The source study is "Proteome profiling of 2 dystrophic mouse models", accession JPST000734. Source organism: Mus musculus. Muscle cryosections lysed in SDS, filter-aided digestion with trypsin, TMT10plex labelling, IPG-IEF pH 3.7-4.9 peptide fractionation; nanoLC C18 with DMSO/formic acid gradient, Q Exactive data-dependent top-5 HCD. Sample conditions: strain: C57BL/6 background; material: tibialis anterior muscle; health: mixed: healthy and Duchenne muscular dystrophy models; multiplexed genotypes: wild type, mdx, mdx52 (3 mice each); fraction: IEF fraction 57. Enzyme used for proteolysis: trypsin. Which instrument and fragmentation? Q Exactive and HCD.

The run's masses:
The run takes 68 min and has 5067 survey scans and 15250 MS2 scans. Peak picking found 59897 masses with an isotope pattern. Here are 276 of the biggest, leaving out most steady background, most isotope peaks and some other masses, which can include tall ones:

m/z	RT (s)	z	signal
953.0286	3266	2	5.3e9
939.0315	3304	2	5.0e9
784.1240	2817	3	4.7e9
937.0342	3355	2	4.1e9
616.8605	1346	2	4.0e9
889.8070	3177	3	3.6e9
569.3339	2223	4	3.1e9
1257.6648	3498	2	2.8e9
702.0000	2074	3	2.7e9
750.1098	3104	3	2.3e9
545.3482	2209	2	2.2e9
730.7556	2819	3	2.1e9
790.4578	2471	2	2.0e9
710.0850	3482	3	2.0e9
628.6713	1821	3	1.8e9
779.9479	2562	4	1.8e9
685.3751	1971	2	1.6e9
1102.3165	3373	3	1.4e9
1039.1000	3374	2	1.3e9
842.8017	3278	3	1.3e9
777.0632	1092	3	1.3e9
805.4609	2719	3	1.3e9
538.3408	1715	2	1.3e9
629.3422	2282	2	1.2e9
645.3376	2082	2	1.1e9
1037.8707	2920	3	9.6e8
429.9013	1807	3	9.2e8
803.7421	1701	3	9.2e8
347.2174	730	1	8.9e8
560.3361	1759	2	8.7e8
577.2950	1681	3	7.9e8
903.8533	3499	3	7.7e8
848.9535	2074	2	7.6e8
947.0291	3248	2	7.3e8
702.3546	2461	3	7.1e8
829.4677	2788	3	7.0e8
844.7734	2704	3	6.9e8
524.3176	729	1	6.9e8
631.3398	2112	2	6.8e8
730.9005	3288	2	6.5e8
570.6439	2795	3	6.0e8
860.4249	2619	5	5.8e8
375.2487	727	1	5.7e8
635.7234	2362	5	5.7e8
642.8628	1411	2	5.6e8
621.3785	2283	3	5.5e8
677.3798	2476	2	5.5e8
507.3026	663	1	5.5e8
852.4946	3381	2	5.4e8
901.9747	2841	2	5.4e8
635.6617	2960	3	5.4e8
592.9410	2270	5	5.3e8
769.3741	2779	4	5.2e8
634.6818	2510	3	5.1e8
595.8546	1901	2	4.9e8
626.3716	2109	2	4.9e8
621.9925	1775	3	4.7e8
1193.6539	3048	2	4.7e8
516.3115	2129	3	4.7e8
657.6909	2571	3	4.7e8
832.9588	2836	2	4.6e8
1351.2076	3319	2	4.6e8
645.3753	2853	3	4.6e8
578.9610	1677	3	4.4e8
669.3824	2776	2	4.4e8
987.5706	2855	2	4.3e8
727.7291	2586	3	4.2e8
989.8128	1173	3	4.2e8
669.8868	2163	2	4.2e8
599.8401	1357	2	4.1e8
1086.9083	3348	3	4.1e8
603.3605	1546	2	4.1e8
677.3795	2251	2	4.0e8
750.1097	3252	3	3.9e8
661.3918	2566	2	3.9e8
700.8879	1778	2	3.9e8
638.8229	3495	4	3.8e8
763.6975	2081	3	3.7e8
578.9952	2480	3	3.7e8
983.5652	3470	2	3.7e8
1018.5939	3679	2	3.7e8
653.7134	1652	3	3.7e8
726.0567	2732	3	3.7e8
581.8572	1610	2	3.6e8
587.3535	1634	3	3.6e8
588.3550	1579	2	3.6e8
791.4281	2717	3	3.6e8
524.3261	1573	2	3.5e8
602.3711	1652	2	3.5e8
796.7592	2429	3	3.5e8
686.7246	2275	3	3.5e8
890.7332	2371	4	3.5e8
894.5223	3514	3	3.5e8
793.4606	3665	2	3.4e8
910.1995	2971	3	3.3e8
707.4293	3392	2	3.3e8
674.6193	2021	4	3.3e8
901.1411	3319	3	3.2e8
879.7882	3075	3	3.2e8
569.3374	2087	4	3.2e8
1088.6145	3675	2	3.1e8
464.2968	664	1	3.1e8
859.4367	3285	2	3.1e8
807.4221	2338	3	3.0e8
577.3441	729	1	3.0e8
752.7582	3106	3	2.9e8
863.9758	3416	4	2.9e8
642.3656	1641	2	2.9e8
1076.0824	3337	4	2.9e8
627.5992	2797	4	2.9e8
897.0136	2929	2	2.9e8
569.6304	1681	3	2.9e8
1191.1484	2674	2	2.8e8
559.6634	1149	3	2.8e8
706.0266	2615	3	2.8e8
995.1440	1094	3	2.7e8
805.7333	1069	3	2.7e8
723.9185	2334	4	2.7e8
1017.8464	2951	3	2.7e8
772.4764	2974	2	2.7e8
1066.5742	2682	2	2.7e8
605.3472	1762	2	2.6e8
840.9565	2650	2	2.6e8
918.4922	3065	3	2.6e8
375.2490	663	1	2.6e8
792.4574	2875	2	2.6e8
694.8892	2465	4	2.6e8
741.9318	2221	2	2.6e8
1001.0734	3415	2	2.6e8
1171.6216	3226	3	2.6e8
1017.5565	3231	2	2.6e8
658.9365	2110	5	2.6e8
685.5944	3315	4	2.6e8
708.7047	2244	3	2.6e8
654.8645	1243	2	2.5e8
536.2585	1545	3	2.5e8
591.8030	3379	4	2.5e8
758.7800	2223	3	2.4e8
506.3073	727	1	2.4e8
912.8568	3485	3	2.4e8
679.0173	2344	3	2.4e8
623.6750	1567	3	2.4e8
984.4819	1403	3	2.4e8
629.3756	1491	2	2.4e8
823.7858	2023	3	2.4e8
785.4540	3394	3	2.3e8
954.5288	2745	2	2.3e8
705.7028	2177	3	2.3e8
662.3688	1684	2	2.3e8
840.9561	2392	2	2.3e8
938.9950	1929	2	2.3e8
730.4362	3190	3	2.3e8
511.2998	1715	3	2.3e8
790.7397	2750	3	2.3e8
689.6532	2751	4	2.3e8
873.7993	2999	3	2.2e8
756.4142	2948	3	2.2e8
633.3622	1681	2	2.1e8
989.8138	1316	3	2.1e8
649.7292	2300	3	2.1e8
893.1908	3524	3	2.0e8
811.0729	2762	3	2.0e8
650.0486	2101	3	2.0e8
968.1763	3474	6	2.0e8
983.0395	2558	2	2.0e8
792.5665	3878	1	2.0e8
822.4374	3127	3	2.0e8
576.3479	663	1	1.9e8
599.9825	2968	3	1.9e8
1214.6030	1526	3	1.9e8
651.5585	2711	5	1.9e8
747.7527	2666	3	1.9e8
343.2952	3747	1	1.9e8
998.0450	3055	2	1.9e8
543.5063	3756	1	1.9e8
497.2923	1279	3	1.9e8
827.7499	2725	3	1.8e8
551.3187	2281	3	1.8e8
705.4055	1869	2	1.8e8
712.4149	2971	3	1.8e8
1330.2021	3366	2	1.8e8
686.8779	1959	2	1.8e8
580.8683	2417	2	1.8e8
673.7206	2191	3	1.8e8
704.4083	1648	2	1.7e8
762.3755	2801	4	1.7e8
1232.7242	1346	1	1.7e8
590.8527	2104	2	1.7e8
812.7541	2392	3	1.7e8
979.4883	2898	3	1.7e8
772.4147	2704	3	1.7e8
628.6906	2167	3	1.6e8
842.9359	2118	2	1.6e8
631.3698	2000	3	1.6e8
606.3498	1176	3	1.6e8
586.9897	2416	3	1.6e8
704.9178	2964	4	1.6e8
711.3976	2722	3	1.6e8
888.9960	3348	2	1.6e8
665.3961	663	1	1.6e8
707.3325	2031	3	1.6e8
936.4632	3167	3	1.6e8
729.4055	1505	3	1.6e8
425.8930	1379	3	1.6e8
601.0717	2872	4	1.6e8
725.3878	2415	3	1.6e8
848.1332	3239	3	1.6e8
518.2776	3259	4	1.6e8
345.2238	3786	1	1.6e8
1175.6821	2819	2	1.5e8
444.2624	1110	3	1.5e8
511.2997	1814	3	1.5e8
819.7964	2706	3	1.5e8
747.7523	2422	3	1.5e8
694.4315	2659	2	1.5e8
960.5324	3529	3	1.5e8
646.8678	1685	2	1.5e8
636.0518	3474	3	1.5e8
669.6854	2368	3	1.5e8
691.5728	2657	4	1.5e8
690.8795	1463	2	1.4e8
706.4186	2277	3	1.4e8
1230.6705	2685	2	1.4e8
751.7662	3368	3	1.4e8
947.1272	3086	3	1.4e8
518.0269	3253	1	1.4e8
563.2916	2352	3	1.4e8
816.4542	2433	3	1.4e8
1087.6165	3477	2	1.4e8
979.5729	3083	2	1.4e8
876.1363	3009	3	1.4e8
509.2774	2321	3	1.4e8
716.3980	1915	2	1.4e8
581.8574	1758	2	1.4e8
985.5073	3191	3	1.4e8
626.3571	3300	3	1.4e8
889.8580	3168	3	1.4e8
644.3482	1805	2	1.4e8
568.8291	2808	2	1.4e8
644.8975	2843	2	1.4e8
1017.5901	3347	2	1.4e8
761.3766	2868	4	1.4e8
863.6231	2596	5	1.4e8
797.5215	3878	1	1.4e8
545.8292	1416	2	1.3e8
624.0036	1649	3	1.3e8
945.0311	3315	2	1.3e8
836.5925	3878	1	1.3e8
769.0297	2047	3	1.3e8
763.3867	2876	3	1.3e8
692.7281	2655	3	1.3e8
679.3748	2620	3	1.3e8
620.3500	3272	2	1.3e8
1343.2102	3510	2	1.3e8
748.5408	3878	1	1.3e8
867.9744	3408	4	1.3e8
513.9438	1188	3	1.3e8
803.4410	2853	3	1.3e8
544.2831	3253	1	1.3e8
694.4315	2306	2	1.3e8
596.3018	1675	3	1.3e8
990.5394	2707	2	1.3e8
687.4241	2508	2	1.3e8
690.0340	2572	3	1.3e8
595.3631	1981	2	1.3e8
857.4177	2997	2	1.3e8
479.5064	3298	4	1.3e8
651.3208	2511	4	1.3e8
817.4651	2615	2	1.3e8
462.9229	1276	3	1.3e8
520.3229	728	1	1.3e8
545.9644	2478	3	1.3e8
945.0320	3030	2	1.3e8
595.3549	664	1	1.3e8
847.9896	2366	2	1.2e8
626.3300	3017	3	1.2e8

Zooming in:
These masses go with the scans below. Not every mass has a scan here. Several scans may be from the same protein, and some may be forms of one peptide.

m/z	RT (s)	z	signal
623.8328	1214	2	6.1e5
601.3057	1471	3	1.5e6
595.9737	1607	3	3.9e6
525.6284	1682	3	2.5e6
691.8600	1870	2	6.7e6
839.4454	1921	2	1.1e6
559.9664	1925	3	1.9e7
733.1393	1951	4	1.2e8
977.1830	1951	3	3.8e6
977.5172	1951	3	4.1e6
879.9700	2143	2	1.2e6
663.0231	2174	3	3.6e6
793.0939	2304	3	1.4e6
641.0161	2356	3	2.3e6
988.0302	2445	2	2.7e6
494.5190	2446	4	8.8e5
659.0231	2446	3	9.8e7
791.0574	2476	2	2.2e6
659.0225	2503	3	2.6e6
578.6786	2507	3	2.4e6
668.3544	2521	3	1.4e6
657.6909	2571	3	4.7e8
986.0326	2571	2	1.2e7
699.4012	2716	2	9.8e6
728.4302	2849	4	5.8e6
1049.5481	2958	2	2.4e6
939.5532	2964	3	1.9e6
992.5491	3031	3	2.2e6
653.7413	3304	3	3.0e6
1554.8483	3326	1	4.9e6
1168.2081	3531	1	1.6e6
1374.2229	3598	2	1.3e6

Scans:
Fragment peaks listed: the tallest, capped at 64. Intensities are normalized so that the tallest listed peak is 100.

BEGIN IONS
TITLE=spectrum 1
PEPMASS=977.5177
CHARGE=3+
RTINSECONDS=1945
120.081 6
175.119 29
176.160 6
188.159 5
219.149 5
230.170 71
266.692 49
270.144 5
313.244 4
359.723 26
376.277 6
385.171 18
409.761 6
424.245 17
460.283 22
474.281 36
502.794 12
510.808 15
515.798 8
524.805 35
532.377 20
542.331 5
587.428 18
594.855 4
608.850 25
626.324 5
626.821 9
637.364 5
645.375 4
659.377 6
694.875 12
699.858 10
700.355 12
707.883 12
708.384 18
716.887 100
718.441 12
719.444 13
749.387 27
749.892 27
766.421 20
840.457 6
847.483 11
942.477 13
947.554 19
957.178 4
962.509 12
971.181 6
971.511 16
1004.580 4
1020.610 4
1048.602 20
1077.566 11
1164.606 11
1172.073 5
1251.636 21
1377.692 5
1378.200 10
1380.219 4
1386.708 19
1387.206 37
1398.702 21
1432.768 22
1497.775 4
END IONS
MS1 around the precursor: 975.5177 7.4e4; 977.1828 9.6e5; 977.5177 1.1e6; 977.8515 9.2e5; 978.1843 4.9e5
Match: [TMT6plex]-K[TMT6plex]GSSETPATDVFSSTEEGEK[TMT6plex]R isolated at M+1
Estimated confidence: 0.99
Competing matches: none found
What each peak is:
  175.119 y1
  532.377 y2
  266.692 y2++
  718.441 y4
  359.723 y4++
  847.483 y5
  424.245 y5++
  1077.566 y7
  1164.606 y8
  1251.636 y9
  626.324 y9++
  1398.702 y10
  699.858 y10++
  1497.775 y11
  749.387 y11++
  587.428 b1
  409.761 b4++
  947.554 b5
  474.281 b5++
  1048.602 b6
  524.805 b6++
  608.850 b8++
  659.377 b9++
  1432.768 b10
  716.887 b10++
  766.421 b11++
  515.798 b6-H2O++
  707.883 b10-H2O++
  1020.610 a6
  971.181 precursor-H2O+++
  971.511 precursor-NH3+++
  270.144 internal TPA
  385.171 internal PATD
  120.081 F immonium
  230.170 intact tag
  626.821 y9++ iso1
  700.355 y10++ iso1
  708.384 b10-H2O++ iso1
  719.444 y4 iso1
  749.892 y11++ iso1

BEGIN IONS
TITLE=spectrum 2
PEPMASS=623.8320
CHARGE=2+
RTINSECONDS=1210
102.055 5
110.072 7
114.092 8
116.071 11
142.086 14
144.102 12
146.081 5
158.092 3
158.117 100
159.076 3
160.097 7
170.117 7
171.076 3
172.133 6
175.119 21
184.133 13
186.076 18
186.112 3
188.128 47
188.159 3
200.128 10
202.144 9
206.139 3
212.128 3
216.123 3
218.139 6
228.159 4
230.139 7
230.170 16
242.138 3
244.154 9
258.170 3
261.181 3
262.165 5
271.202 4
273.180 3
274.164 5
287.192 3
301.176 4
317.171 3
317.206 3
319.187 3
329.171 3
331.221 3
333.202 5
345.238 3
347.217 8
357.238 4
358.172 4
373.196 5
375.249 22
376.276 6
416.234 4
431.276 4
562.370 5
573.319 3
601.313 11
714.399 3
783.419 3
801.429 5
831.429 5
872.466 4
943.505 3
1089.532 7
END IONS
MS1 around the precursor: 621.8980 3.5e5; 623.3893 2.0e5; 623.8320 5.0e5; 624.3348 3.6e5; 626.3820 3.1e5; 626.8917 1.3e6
Match: [TMT6plex]-GEGQLSAAER
Estimated confidence: 0.90
Competing matches: none found
What each peak is:
  175.119 y1
  831.429 y8
  287.192 b1
  416.234 b2
  601.313 b4
  714.399 b5
  801.429 b6
  872.466 b7
  943.505 b8
  158.092 y1-NH3
  358.172 y3-NH3
  783.419 b6-H2O
  573.319 a4
  102.055 E immonium
  230.170 intact tag

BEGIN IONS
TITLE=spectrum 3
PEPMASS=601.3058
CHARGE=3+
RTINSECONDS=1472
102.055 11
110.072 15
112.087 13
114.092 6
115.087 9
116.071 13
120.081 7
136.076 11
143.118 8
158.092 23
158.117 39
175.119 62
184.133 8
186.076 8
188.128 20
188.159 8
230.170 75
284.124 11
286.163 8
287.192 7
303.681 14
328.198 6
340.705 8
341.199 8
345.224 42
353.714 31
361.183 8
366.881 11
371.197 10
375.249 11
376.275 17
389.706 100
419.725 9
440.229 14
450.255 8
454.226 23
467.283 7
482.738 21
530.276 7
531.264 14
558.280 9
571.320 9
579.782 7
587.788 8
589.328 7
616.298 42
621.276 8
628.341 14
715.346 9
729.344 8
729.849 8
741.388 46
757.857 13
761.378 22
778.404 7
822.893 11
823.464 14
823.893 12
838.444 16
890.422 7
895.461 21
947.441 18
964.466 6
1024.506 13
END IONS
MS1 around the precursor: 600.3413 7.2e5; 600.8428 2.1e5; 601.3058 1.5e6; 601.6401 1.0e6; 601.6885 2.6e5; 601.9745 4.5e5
Match: [TMT6plex]-GYRGDEGPP[Oxidation]GPEGLR
Estimated confidence: 0.90
Competing matches: none found
What each peak is:
  175.119 y1
  345.224 y3
  571.320 y5
  286.163 y5++
  628.341 y6
  741.388 y7
  371.197 y7++
  838.444 y8
  419.725 y8++
  895.461 y9
  1024.506 y10
  287.192 b1
  450.255 b2
  303.681 b3++
  778.404 b5
  389.706 b5++
  454.226 b6++
  964.466 b7
  482.738 b7++
  531.264 b8++
  587.788 b9++
  616.298 b10++
  729.344 b12++
  757.857 b13++
  158.092 y1-NH3
  328.198 y3-NH3
  589.328 b3-NH3
  761.378 b5-NH3
  890.422 b6-NH3
  947.441 b7-NH3
  284.124 internal EGP
  102.055 E immonium
  112.087 R-NH3 immonium
  136.076 Y immonium
  230.170 intact tag
  729.849 b12++ iso1

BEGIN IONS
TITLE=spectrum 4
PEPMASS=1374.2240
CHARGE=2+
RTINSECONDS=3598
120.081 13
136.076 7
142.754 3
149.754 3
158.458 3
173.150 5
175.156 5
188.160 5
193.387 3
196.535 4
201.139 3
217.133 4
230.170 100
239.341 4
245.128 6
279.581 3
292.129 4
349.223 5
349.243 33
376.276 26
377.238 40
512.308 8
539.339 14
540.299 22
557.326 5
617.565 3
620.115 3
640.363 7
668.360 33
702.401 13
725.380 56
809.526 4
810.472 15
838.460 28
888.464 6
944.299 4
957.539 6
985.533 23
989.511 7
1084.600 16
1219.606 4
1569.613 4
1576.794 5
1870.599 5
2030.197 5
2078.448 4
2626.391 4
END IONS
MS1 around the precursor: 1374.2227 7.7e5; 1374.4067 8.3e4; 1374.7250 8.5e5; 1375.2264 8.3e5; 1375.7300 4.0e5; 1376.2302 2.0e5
Match: [TMT6plex]-FYQGIFVSPFLTETGEYYK[TMT6plex]
Estimated confidence: 0.99
Competing matches: none found
What each peak is:
  376.276 y1
  539.339 y2
  702.401 y3
  888.464 y5
  989.511 y6
  1219.606 y8
  1576.794 y11
  377.238 b1
  540.299 b2
  668.360 b3
  725.380 b4
  838.460 b5
  985.533 b6
  1084.600 b7
  349.243 a1
  512.308 a2
  640.363 a3
  810.472 a5
  957.539 a6
  217.133 internal PF-CO
  245.128 internal PF
  292.129 internal YQ
  120.081 F immonium
  136.076 Y immonium
  230.170 intact tag

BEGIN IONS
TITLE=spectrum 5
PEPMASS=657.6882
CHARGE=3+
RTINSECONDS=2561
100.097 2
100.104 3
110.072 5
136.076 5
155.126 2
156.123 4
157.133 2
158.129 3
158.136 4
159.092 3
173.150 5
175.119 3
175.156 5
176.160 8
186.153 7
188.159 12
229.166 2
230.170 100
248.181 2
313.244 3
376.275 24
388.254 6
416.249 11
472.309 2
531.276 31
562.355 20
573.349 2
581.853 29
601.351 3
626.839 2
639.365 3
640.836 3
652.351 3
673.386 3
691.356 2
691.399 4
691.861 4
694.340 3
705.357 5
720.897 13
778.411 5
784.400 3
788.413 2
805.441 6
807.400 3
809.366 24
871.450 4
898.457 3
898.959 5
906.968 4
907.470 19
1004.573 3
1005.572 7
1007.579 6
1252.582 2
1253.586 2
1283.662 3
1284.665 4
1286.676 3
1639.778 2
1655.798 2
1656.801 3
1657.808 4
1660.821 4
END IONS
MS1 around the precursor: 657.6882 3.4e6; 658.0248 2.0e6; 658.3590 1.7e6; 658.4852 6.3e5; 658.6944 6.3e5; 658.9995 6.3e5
Match: [TMT6plex]-WDYDK[TMT6plex]NEWK[TMT6plex]
Estimated confidence: 0.99
Competing matches: none found
What each peak is:
  376.275 y1
  562.355 y2
  691.399 y3
  805.441 y4
  581.853 y5++
  639.365 y6++
  720.897 y7++
  778.411 y8++
  416.249 b1
  531.276 b2
  694.340 b3
  809.366 b4
  640.836 b6++
  705.357 b7++
  673.386 y3-H2O
  788.413 y4-NH3
  388.254 a1
  472.309 internal K[TMT6plex]N
  601.351 internal K[TMT6plex]NE
  136.076 Y immonium
  159.092 W immonium
  230.170 intact tag

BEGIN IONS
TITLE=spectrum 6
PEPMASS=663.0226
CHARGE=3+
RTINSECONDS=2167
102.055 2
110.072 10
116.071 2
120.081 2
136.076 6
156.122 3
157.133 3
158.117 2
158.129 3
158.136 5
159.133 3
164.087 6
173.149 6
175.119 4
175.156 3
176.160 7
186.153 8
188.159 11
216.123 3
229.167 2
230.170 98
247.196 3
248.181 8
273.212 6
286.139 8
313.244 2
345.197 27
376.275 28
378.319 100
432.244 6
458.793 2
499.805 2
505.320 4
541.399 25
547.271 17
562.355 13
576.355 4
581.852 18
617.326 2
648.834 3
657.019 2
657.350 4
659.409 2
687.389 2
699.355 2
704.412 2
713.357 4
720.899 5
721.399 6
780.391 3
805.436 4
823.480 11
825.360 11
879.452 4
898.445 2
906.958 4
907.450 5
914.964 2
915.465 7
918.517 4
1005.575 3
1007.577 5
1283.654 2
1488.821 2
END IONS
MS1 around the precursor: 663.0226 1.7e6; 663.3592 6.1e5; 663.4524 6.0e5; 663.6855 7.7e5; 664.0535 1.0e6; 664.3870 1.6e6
Relative to scan 5, the neutral mass is about 16.00 Da heavier. Recurring here: that scan's y1, y2, y4, y5++ and y7++. Shifted by that mass, divided by the ion's charge: that scan's b1 to 432.244, b2 to 547.271, b4 to 825.360, b6++ to 648.834, b7++ to 713.357.
Match: [TMT6plex]-W[Oxidation]DYDK[TMT6plex]NEWK[TMT6plex]
Estimated confidence: 0.90
Competing matches: none found
What each peak is:
  376.275 y1
  562.355 y2
  805.436 y4
  581.852 y5++
  720.899 y7++
  432.244 b1
  547.271 b2
  825.360 b4
  648.834 b6++
  713.357 b7++
  657.019 precursor-H2O+++
  657.350 precursor-NH3+++
  102.055 E immonium
  136.076 Y immonium
  230.170 intact tag
  721.399 y7++ iso1

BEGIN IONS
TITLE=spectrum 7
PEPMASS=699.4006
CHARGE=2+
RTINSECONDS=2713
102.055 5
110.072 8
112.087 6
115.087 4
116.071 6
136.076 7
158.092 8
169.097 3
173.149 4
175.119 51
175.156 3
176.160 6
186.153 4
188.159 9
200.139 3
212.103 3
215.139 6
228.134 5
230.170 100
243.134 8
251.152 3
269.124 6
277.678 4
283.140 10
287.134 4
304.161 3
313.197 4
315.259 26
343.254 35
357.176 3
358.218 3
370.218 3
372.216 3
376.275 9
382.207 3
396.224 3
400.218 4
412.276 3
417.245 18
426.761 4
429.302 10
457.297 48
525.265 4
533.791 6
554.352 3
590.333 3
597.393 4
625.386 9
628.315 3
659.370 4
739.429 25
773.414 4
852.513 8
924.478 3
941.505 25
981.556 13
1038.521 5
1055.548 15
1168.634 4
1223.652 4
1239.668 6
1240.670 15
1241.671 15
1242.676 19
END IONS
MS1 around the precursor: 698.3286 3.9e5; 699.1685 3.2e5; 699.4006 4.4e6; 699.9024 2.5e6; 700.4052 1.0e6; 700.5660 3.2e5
Match: [TMT6plex]-LNPANLELER
Estimated confidence: 0.99
Competing matches: none found
What each peak is:
  175.119 y1
  304.161 y2
  417.245 y3
  659.370 y5
  773.414 y6
  941.505 y8
  1055.548 y9
  343.254 b1
  457.297 b2
  554.352 b3
  625.386 b4
  739.429 b5
  852.513 b6
  981.556 b7
  158.092 y1-NH3
  287.134 y2-NH3
  400.218 y3-NH3
  924.478 y8-NH3
  1038.521 y9-NH3
  315.259 a1
  429.302 a2
  597.393 a4
  169.097 internal PA
  200.139 internal NL-CO
  212.103 internal NP
  215.139 internal LE-CO
  228.134 internal NL
  243.134 internal LE
  283.140 internal NPA
  357.176 internal NLE
  396.224 internal PANL
  525.265 internal PANLE
  102.055 E immonium
  112.087 R-NH3 immonium
  230.170 intact tag

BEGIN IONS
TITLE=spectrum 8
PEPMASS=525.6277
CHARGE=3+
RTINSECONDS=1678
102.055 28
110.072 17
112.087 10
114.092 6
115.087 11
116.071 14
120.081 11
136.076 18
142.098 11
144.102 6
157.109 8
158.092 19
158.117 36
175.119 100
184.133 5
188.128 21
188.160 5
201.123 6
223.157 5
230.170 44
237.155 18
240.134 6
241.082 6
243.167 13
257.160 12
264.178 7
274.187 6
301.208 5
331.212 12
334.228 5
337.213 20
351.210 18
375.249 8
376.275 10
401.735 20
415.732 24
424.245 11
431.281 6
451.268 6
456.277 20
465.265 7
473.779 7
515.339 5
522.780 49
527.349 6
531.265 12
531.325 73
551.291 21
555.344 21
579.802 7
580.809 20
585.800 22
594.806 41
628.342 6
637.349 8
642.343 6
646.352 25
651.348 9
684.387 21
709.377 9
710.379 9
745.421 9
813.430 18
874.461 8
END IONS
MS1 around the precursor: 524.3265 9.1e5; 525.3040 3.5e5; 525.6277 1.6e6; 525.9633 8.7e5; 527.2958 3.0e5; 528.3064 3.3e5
Match: [TMT6plex]-SRVEEVDGSLVR
Estimated confidence: 0.99
Competing matches: none found
What each peak is:
  175.119 y1
  274.187 y2
  531.325 y5
  646.352 y6
  745.421 y7
  874.461 y8
  237.155 b2++
  351.210 b4++
  415.732 b5++
  465.265 b6++
  522.780 b7++
  551.291 b8++
  594.806 b9++
  651.348 b10++
  157.109 y1-H2O
  158.092 y1-NH3
  257.160 y2-NH3
  628.342 y6-H2O
  456.277 b2-NH3
  555.344 b3-NH3
  684.387 b4-NH3
  813.430 b5-NH3
  585.800 b9-H2O++
  642.343 b10-H2O++
  201.123 internal SL
  102.055 E immonium
  112.087 R-NH3 immonium
  230.170 intact tag

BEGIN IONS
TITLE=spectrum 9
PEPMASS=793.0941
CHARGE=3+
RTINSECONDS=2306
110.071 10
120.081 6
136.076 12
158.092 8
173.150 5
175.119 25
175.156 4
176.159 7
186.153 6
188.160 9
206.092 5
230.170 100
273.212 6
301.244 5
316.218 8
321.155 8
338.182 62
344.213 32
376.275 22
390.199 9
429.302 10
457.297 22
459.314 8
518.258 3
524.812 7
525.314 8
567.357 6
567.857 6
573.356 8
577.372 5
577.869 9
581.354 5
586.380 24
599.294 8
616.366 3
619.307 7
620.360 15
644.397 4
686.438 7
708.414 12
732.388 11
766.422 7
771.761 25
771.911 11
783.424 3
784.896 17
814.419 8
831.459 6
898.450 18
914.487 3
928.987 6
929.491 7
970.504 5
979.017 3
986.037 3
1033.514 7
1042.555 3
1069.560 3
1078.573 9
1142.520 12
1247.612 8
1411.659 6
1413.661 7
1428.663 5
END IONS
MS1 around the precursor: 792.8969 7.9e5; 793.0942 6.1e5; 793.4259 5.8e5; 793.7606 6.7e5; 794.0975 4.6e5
Match: [TMT6plex]-NLYYDEDQK[TMT6plex]LNM[Oxidation]K[TMT6plex]
Estimated confidence: 0.99
Competing matches: none found
What each peak is:
  376.275 y1
  344.213 b1
  457.297 b2
  620.360 b3
  783.424 b4
  898.450 b5
  1142.520 b7
  814.419 b9++
  459.314 y2-CH4SO
  573.356 y3-CH4SO
  686.438 y4-CH4SO
  316.218 a1
  429.302 a2
  771.761 precursor-CH4SO+++
  136.076 Y immonium
  230.170 intact tag

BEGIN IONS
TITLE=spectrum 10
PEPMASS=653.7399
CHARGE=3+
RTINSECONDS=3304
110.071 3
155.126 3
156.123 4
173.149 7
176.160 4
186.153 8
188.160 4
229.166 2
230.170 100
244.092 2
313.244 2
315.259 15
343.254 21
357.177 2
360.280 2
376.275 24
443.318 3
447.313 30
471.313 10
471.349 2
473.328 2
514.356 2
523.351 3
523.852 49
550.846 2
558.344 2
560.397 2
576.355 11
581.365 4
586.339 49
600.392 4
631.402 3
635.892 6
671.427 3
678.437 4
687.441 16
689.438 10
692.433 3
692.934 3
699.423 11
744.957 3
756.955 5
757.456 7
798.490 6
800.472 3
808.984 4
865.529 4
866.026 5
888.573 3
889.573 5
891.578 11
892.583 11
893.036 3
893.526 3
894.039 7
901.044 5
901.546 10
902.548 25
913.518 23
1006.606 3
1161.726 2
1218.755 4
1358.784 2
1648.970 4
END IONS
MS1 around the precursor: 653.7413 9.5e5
Match: [TMT6plex]-LQDLVDK[TMT6plex]LQ[Deamidated]AK[TMT6plex]
Estimated confidence: 0.99
Competing matches: none found
What each peak is:
  376.275 y1
  447.313 y2
  576.355 y3
  689.438 y4
  523.852 y5++
  1161.726 y6
  581.365 y6++
  687.441 y8++
  744.957 y9++
  808.984 y10++
  343.254 b1
  471.313 b2
  586.339 b3
  699.423 b4
  798.490 b5
  913.518 b6
  635.892 b7++
  692.433 b8++
  756.955 b9++
  671.427 y4-H2O
  678.437 y8-H2O++
  800.472 y10-NH3++
  315.259 a1
  443.318 a2
  558.344 a3
  244.092 internal QD
  357.177 internal QDL
  471.349 internal K[TMT6plex]L
  600.392 internal K[TMT6plex]LQ[Deamidated]
  230.170 intact tag
  692.934 b8++ iso1
  757.456 b9++ iso1

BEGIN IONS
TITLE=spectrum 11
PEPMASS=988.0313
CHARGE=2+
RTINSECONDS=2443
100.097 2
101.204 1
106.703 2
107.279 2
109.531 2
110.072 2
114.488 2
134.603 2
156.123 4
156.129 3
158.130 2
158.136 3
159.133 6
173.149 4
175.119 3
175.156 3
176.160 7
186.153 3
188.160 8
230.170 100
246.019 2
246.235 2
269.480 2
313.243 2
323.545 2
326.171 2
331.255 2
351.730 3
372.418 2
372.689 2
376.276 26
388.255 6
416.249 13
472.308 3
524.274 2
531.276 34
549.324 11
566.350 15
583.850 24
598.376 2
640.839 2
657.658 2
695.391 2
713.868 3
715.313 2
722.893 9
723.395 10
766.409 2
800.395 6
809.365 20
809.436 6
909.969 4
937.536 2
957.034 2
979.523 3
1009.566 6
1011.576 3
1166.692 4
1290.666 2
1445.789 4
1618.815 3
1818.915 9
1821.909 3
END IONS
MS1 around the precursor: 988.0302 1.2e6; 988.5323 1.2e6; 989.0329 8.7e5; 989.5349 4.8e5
Compared with scan 5, this peptide measures about 4.01 Da heavier. Shared peaks include that scan's b1, b2, b4, b6++ and y1. Moved by the same mass, divided by the ion's charge: scan 5's y2 to 566.350, y3 to 695.391, y4 to 809.436, y5++ to 583.850, y7++ to 722.893.
Match: [TMT6plex]-WDYDK[TMT6plex]NEW[Trp->Kynurenin]K[TMT6plex]
Estimated confidence: 0.90
Competing matches: none found
What each peak is:
  376.276 y1
  566.350 y2
  695.391 y3
  809.436 y4
  1166.692 y5
  583.850 y5++
  722.893 y7++
  416.249 b1
  531.276 b2
  809.365 b4
  640.839 b6++
  800.395 b8++
  549.324 y2-NH3
  388.255 a1
  979.523 precursor-NH3++
  472.308 internal K[TMT6plex]N
  230.170 intact tag
  723.395 y7++ iso1

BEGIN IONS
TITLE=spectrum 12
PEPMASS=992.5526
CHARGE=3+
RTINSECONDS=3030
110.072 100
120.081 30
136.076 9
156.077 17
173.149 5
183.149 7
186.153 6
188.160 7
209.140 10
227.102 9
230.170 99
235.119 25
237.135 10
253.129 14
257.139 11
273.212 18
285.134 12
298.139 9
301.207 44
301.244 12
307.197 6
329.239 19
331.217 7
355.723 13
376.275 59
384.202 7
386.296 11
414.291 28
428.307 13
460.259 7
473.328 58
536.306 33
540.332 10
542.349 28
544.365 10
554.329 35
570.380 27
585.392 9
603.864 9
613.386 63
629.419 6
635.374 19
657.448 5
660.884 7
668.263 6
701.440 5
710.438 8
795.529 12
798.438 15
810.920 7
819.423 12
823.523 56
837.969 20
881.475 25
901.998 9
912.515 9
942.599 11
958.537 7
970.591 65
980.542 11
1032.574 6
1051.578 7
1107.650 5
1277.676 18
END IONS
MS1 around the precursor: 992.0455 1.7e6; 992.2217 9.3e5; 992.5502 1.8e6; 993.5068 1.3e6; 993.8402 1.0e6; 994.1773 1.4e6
Match: [TMT6plex]-TEAGATLTVK[TMT6plex]EDQIFPMNPPK[TMT6plex] isolated at M+1
Estimated confidence: 0.98
Competing matches: none found
What each peak is:
  376.275 y1
  473.328 y2
  570.380 y3
  912.515 y6
  1051.578 y14++
  331.217 b1
  460.259 b2
  837.969 b12++
  901.998 b13++
  958.537 b14++
  798.438 y5-NH3
  120.081 F immonium
  230.170 intact tag

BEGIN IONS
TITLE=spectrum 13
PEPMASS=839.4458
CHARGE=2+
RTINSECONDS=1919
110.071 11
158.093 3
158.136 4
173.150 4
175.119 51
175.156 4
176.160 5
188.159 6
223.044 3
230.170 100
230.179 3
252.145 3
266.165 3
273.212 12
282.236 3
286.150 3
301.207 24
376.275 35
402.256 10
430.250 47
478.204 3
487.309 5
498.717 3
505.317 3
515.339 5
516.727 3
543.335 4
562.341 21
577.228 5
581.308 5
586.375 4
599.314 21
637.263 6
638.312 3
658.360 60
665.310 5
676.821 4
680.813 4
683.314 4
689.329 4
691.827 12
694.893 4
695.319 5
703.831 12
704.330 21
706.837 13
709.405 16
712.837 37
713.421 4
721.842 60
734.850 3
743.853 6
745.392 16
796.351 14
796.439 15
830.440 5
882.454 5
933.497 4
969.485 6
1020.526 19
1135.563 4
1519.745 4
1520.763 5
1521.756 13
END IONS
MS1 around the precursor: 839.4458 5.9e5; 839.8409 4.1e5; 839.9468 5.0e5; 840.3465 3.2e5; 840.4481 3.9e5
Match: [TMT6plex]-AEIDSHSFGEK[TMT6plex]
Estimated confidence: 0.99
Competing matches: none found
What each peak is:
  376.275 y1
  505.317 y2
  562.341 y3
  709.405 y4
  796.439 y5
  933.497 y6
  1020.526 y7
  1135.563 y8
  301.207 b1
  430.250 b2
  543.335 b3
  658.360 b4
  745.392 b5
  882.454 b6
  969.485 b7
  487.309 y2-H2O
  273.212 a1
  402.256 a2
  515.339 a3
  830.440 precursor-H2O++
  110.071 H immonium
  230.170 intact tag

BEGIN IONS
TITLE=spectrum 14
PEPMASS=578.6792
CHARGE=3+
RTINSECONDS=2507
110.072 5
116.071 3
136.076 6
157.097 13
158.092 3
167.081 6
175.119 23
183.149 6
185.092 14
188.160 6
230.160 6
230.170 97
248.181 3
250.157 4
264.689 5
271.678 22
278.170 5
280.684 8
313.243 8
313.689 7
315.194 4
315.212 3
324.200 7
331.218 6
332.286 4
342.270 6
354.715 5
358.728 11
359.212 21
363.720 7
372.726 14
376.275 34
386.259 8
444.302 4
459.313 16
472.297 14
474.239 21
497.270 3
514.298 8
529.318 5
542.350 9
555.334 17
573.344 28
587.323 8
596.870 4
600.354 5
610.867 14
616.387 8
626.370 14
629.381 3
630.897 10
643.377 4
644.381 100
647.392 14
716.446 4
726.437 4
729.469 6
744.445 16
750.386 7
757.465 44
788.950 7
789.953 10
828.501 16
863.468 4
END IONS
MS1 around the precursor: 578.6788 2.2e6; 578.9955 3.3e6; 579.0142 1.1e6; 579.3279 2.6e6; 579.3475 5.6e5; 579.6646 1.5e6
Match: [TMT6plex]-EDLYLK[TMT6plex]PIQ[Deamidated]R
Estimated confidence: 0.95
Competing matches: none found
What each peak is:
  175.119 y1
  514.298 y4
  630.897 y8++
  359.212 b1
  474.239 b2
  587.323 b3
  750.386 b4
  863.468 b5
  610.867 b6++
  158.092 y1-NH3
  497.270 y4-NH3
  331.218 a1
  136.076 Y immonium
  230.170 intact tag

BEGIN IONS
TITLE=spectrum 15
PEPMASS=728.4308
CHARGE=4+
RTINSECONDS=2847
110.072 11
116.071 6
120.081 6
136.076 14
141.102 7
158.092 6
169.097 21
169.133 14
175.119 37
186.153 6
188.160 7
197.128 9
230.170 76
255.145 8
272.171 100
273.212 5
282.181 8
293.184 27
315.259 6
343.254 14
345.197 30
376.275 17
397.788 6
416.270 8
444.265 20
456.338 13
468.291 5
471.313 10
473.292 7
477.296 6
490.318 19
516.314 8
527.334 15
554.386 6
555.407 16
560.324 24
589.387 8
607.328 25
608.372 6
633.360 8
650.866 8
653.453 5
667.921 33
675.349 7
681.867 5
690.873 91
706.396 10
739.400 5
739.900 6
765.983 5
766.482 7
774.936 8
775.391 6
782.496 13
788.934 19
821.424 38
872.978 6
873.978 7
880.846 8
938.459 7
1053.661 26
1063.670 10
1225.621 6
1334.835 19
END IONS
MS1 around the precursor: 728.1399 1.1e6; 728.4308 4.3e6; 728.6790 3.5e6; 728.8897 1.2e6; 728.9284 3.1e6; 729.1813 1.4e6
Match: [TMT6plex]-DVYVDSK[TMT6plex]DPVPALPVK[TMT6plex]VEPR
Estimated confidence: 0.99
Competing matches: none found
What each peak is:
  175.119 y1
  272.171 y2
  1053.661 y7
  527.334 y7++
  1334.835 y10
  667.921 y10++
  765.983 y12++
  345.197 b1
  444.265 b2
  607.328 b3
  706.396 b4
  821.424 b5
  633.360 b7++
  690.873 b8++
  739.400 b9++
  788.934 b10++
  872.978 b12++
  158.092 y1-NH3
  255.145 y2-NH3
  681.867 b8-H2O++
  416.270 a2
  141.102 internal PA-CO
  169.097 internal PA
  169.133 internal PV-CO
  197.128 internal PV
  282.181 internal PAL
  473.292 internal K[TMT6plex]D
  554.386 internal PVK[TMT6plex]
  560.324 internal DSK[TMT6plex]
  653.453 internal PVK[TMT6plex]V
  675.349 internal DSK[TMT6plex]D
  782.496 internal PVK[TMT6plex]VE
  136.076 Y immonium
  230.170 intact tag
  739.900 b9++ iso1
  766.482 y12++ iso1

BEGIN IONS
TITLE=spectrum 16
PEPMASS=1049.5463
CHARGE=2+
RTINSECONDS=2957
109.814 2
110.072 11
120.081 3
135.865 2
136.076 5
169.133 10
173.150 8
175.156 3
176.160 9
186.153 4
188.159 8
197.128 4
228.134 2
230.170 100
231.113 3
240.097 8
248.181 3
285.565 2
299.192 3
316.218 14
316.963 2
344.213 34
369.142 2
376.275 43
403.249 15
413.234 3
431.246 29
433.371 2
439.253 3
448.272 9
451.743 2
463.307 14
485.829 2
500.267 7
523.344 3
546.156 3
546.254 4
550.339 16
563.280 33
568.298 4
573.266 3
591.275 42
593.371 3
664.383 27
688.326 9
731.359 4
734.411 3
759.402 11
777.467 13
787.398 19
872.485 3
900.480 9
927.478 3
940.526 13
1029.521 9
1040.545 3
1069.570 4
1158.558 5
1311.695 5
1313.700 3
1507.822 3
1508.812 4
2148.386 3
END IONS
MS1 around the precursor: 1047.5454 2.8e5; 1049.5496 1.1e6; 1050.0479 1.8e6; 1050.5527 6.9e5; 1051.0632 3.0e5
Match: [TMT6plex]-NSC[Carbamidomethyl]PVLEEYINSSK[TMT6plex]
Estimated confidence: 0.99
Competing matches: none found
What each peak is:
  376.275 y1
  463.307 y2
  550.339 y3
  664.383 y4
  777.467 y5
  940.526 y6
  1069.570 y7
  1311.695 y9
  1507.822 y11
  344.213 b1
  431.246 b2
  591.275 b3
  688.326 b4
  787.398 b5
  900.480 b6
  1029.521 b7
  1158.558 b8
  413.234 b2-H2O
  573.266 b3-H2O
  316.218 a1
  403.249 a2
  563.280 a3
  759.402 a5
  872.485 a6
  1040.545 precursor-H2O++
  169.133 internal PV-CO
  197.128 internal PV
  228.134 internal IN
  439.253 internal PVLE
  568.298 internal PVLEE
  731.359 internal PVLEEY
  136.076 Y immonium
  230.170 intact tag
  1508.812 y11 iso1

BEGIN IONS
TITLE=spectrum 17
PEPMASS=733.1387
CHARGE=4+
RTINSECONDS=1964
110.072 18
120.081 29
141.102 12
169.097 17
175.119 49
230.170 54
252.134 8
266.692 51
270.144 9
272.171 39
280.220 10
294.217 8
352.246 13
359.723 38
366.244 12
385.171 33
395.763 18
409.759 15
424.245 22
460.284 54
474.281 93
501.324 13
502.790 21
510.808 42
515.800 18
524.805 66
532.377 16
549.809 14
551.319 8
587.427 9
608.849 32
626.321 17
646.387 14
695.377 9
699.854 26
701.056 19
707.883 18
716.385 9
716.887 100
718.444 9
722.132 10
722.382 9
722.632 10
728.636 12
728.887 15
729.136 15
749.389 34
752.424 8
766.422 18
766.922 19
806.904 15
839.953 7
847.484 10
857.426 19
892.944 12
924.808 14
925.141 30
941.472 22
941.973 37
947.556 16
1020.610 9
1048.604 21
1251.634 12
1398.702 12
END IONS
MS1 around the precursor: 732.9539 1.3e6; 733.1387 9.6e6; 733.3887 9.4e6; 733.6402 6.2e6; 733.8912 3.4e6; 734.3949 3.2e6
Match: [TMT6plex]-K[TMT6plex]GSSETPATDVFSSTEEGEK[TMT6plex]R
Estimated confidence: 0.99
Competing matches: none found
What each peak is:
  175.119 y1
  532.377 y2
  266.692 y2++
  718.444 y4
  359.723 y4++
  847.484 y5
  424.245 y5++
  1251.634 y9
  626.321 y9++
  1398.702 y10
  699.854 y10++
  749.389 y11++
  806.904 y12++
  857.426 y13++
  892.944 y14++
  941.472 y15++
  587.427 b1
  294.217 b1++
  366.244 b3++
  409.759 b4++
  947.556 b5
  474.281 b5++
  1048.604 b6
  524.805 b6++
  608.849 b8++
  716.887 b10++
  766.422 b11++
  839.953 b12++
  515.800 b6-H2O++
  707.883 b10-H2O++
  1020.610 a6
  728.636 precursor-H2O++++
  728.887 precursor-NH3++++
  141.102 internal PA-CO
  169.097 internal PA
  252.134 internal TPA-H2O
  270.144 internal TPA
  385.171 internal PATD
  120.081 F immonium
  230.170 intact tag
  729.136 precursor-NH3++++ iso1
  766.922 b11++ iso1
  941.973 y15++ iso1

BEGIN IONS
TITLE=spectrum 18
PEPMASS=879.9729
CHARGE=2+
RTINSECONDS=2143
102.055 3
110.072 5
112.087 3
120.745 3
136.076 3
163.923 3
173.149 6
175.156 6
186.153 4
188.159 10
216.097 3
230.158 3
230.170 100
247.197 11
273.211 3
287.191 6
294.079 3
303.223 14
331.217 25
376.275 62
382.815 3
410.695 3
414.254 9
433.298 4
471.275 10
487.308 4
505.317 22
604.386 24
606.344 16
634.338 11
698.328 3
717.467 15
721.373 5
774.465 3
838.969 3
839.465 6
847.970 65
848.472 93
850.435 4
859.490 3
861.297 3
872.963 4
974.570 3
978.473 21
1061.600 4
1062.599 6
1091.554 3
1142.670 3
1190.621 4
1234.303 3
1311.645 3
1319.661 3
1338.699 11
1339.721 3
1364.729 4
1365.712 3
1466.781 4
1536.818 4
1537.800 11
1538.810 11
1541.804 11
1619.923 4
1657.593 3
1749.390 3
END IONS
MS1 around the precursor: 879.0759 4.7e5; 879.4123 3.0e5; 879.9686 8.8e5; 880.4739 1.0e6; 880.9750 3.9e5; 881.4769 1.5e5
Match: [TMT6plex]-TM[Oxidation]GYSQEIVEK[TMT6plex]
Estimated confidence: 0.99
Competing matches: none found
What each peak is:
  376.275 y1
  505.317 y2
  604.386 y3
  717.467 y4
  974.570 y6
  1061.600 y7
  331.217 b1
  487.308 y2-H2O
  1364.729 y10-CH4SO
  414.254 b2-CH4SO
  471.275 b3-CH4SO
  634.338 b4-CH4SO
  721.373 b5-CH4SO
  978.473 b7-CH4SO
  1091.554 b8-CH4SO
  1190.621 b9-CH4SO
  1319.661 b10-CH4SO
  303.223 a1
  847.970 precursor-CH4SO++
  102.055 E immonium
  136.076 Y immonium
  230.170 intact tag
  848.472 precursor-CH4SO++ iso1

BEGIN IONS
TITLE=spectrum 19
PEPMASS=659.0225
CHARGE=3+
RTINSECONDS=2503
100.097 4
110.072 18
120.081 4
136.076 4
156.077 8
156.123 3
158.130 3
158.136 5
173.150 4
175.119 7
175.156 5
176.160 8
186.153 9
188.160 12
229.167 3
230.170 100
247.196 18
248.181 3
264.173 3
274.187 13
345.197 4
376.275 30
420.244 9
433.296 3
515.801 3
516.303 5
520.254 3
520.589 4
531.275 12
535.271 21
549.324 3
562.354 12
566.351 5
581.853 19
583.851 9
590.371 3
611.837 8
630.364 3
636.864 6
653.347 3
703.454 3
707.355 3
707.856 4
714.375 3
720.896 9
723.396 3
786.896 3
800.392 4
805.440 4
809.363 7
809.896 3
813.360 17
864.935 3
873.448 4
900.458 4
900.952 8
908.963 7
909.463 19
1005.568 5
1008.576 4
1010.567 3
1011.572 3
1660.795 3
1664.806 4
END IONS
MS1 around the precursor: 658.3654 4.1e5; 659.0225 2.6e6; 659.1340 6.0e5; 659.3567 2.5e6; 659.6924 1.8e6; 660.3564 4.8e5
Against scan 5, this peptide measures about 4.00 Da heavier. Recurring here: that scan's y1, y2, y4, y5++ and y7++. Shifted by that mass, divided by the ion's charge: that scan's b1 to 420.244, b2 to 535.271, b4 to 813.360, b7++ to 707.355.
Match: [TMT6plex]-W[Trp->Kynurenin]DYDK[TMT6plex]NEWK[TMT6plex]
Estimated confidence: 0.90
Competing matches: none found
What each peak is:
  376.275 y1
  562.354 y2
  805.440 y4
  581.853 y5++
  720.896 y7++
  420.244 b1
  535.271 b2
  813.360 b4
  707.355 b7++
  800.392 b8++
  630.364 y6-H2O++
  653.347 precursor-NH3+++
  136.076 Y immonium
  230.170 intact tag
  707.856 b7++ iso1

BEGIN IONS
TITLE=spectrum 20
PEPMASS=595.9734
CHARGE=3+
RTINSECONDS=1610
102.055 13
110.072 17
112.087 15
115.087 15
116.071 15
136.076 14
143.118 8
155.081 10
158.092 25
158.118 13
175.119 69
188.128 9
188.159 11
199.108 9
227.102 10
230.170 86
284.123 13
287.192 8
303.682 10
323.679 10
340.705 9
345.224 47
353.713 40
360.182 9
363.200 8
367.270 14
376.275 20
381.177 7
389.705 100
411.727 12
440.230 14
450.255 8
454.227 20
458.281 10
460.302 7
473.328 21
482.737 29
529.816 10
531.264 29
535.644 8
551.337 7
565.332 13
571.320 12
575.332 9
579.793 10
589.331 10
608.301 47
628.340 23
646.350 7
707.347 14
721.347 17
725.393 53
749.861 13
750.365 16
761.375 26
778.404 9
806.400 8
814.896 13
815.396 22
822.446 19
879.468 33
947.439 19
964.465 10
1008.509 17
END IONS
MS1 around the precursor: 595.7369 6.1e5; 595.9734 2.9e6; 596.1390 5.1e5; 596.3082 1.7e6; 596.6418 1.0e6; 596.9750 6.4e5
Against scan 3, the neutral mass is about 16.00 Da lighter. Shared peaks include scan 3's b6++, b7, b7++, b8++, y1, y3, y5 and y6. Shifted by that mass, divided by the ion's charge: that scan's b9++ to 579.793, b10++ to 608.301, b12++ to 721.347, b13++ to 749.861, y7 to 725.393.
Match: [TMT6plex]-GYRGDEGPPGPEGLR
Estimated confidence: 0.99
Competing matches: none found
What each peak is:
  175.119 y1
  345.224 y3
  571.320 y5
  628.340 y6
  725.393 y7
  363.200 y7++
  822.446 y8
  411.727 y8++
  879.468 y9
  1008.509 y10
  750.365 y14++
  287.192 b1
  450.255 b2
  303.682 b3++
  778.404 b5
  389.705 b5++
  454.227 b6++
  964.465 b7
  482.737 b7++
  531.264 b8++
  579.793 b9++
  608.301 b10++
  721.347 b12++
  749.861 b13++
  806.400 b14++
  158.092 y1-NH3
  589.331 b3-NH3
  646.350 b4-NH3
  323.679 b4-NH3++
  761.375 b5-NH3
  947.439 b7-NH3
  155.081 internal GP
  199.108 internal PE-CO
  227.102 internal PE
  284.123 internal EGP
  381.177 internal EGPP
  102.055 E immonium
  112.087 R-NH3 immonium
  136.076 Y immonium
  230.170 intact tag

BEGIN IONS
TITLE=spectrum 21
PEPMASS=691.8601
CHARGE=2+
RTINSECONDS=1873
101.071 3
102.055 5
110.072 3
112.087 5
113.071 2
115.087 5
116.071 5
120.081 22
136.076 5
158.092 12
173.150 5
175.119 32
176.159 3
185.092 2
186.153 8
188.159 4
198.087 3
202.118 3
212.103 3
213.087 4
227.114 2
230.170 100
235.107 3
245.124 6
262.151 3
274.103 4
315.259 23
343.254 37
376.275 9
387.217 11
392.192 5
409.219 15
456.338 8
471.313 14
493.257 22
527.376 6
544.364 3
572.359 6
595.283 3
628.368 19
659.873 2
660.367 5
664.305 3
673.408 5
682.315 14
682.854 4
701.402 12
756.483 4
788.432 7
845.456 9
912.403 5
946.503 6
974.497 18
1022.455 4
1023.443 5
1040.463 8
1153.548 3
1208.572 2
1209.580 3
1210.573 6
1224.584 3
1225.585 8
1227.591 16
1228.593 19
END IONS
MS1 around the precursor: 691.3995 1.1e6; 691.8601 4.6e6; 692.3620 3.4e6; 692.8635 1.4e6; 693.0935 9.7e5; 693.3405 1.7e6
Match: [TMT6plex]-LQTESGEFSR
Estimated confidence: 0.99
Competing matches: none found
What each peak is:
  175.119 y1
  262.151 y2
  409.219 y3
  595.283 y5
  682.315 y6
  912.403 y8
  1040.463 y9
  343.254 b1
  471.313 b2
  572.359 b3
  701.402 b4
  788.432 b5
  845.456 b6
  974.497 b7
  158.092 y1-NH3
  245.124 y2-NH3
  392.192 y3-NH3
  664.305 y6-H2O
  1022.455 y9-H2O
  1023.443 y9-NH3
  315.259 a1
  544.364 a3
  673.408 a4
  946.503 a7
  682.854 precursor-H2O++
  235.107 internal FS
  274.103 internal ESG
  101.071 Q immonium
  102.055 E immonium
  112.087 R-NH3 immonium
  120.081 F immonium
  230.170 intact tag

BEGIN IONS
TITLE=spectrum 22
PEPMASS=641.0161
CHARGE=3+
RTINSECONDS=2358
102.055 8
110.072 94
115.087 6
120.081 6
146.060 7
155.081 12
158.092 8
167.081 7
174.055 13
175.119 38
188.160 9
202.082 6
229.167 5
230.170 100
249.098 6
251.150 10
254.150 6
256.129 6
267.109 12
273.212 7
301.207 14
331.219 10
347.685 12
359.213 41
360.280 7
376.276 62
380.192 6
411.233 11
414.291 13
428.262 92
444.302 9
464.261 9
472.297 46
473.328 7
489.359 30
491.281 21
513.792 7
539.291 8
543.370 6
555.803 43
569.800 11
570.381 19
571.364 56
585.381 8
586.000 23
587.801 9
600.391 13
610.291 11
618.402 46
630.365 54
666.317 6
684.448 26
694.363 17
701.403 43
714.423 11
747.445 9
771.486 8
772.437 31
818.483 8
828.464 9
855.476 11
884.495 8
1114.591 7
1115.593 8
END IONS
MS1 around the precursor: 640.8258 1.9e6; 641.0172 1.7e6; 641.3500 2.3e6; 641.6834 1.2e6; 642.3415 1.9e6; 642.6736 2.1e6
Match: [TMT6plex]-ELVLSNNDLHEPGVR
Estimated confidence: 0.99
Competing matches: none found
What each peak is:
  175.119 y1
  428.262 y4
  694.363 y6
  347.685 y6++
  359.213 b1
  472.297 b2
  571.364 b3
  684.448 b4
  771.486 b5
  1114.591 b8
  158.092 y1-NH3
  411.233 y4-NH3
  539.291 y5-H2O
  610.291 y11-H2O++
  331.219 a1
  444.302 a2
  543.370 a3
  254.150 internal PGV
  380.192 internal LHE
  102.055 E immonium
  110.072 H immonium
  230.170 intact tag
  1115.593 b8 iso1

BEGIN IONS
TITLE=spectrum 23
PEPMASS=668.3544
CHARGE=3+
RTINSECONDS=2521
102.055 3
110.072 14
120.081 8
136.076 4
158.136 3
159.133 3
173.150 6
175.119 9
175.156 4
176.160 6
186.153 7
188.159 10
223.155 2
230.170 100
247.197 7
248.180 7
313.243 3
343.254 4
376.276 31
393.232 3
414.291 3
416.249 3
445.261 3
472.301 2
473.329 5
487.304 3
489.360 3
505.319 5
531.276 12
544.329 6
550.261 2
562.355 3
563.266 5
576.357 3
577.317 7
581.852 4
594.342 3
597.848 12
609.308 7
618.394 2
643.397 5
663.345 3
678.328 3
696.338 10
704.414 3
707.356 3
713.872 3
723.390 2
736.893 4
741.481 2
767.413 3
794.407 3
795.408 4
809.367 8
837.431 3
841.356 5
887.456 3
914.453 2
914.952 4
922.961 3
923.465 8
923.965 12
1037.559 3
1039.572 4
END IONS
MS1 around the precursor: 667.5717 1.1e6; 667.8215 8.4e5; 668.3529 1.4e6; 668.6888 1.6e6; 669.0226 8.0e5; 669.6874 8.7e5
Relative to scan 5, the neutral mass is about 32.00 Da heavier. Recurring here: scan 5's b1, b2, b4 and y1. Moved by the same mass, divided by the ion's charge: scan 5's y2 to 594.342, y3 to 723.390, y4 to 837.431, y5++ to 597.848, y7++ to 736.893.
Match: [TMT6plex]-WDYDK[TMT6plex]NEW[Dioxidation]K[TMT6plex]
Estimated confidence: 0.90
Competing matches: none found
What each peak is:
  376.276 y1
  594.342 y2
  723.390 y3
  837.431 y4
  597.848 y5++
  736.893 y7++
  794.407 y8++
  416.249 b1
  531.276 b2
  809.367 b4
  577.317 y2-NH3
  102.055 E immonium
  136.076 Y immonium
  230.170 intact tag

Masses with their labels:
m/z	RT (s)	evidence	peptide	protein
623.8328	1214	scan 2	[TMT6plex]-GEGQLSAAER	Eef2
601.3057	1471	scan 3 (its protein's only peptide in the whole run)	[TMT6plex]-GYRGDEGPP[Oxidation]GPEGLR	Col6a1 (rests on one peptide)
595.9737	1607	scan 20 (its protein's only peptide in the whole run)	[TMT6plex]-GYRGDEGPPGPEGLR	Col6a1 (rests on one peptide)
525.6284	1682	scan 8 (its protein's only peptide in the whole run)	[TMT6plex]-SRVEEVDGSLVR	Setdb1 (rests on one peptide)
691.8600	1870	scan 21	[TMT6plex]-LQTESGEFSR	Myh2
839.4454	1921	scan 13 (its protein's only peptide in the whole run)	[TMT6plex]-AEIDSHSFGEK[TMT6plex]	Bnip3 (rests on one peptide)
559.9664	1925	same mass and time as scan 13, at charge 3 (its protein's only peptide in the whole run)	[TMT6plex]-AEIDSHSFGEK[TMT6plex]	Bnip3 (rests on one peptide)
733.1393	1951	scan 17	[TMT6plex]-K[TMT6plex]GSSETPATDVFSSTEEGEK[TMT6plex]R	Psmd12
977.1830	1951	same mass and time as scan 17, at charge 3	[TMT6plex]-K[TMT6plex]GSSETPATDVFSSTEEGEK[TMT6plex]R	Psmd12
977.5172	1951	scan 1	[TMT6plex]-K[TMT6plex]GSSETPATDVFSSTEEGEK[TMT6plex]R isolated at M+1	Psmd12
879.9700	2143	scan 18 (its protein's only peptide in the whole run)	[TMT6plex]-TM[Oxidation]GYSQEIVEK[TMT6plex]	N4bp1 (rests on one peptide)
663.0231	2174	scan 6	[TMT6plex]-W[Oxidation]DYDK[TMT6plex]NEWK[TMT6plex]	Cox4i1
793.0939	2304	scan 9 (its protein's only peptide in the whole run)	[TMT6plex]-NLYYDEDQK[TMT6plex]LNM[Oxidation]K[TMT6plex]	Ca4 (rests on one peptide)
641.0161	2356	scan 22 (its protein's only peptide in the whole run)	[TMT6plex]-ELVLSNNDLHEPGVR	Rnh1 (rests on one peptide)
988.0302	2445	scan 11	[TMT6plex]-WDYDK[TMT6plex]NEW[Trp->Kynurenin]K[TMT6plex]	Cox4i1
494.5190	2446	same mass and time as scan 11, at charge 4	[TMT6plex]-WDYDK[TMT6plex]NEW[Trp->Kynurenin]K[TMT6plex]	Cox4i1
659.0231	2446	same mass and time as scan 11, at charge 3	[TMT6plex]-WDYDK[TMT6plex]NEW[Trp->Kynurenin]K[TMT6plex]	Cox4i1
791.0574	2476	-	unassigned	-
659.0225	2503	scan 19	[TMT6plex]-W[Trp->Kynurenin]DYDK[TMT6plex]NEWK[TMT6plex]	Cox4i1
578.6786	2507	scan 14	[TMT6plex]-EDLYLK[TMT6plex]PIQ[Deamidated]R	Eef2
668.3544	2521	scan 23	[TMT6plex]-WDYDK[TMT6plex]NEW[Dioxidation]K[TMT6plex]	Cox4i1
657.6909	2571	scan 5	[TMT6plex]-WDYDK[TMT6plex]NEWK[TMT6plex]	Cox4i1
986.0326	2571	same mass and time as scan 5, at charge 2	[TMT6plex]-WDYDK[TMT6plex]NEWK[TMT6plex]	Cox4i1
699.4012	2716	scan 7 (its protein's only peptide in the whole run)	[TMT6plex]-LNPANLELER	Myoc (rests on one peptide)
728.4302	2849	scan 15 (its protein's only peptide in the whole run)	[TMT6plex]-DVYVDSK[TMT6plex]DPVPALPVK[TMT6plex]VEPR	Ndufaf4 (rests on one peptide)
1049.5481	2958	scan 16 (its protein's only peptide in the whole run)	[TMT6plex]-NSC[Carbamidomethyl]PVLEEYINSSK[TMT6plex]	Ksr1 (rests on one peptide)
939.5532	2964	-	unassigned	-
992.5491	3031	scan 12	[TMT6plex]-TEAGATLTVK[TMT6plex]EDQIFPMNPPK[TMT6plex] isolated at M+1	Myh2
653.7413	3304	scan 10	[TMT6plex]-LQDLVDK[TMT6plex]LQ[Deamidated]AK[TMT6plex]	Myh2 (or a close relative)
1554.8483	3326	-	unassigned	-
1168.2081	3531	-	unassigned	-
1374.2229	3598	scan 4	[TMT6plex]-FYQGIFVSPFLTETGEYYK[TMT6plex]	Cul2

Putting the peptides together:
- Scans 2 and 14: 2 peptides of Elongation factor 2 (Eef2, P58252). These scans cover residues 240-249 and 440-449 of its 858 residues.
- Scans 10, 12 and 21: 3 peptides of Myosin-2 (Myh2, G3UW82). These scans cover residues 64-84, 1287-1296 and 1871-1881 of its 1942 residues. 1 of the peptides could also come from a close relative.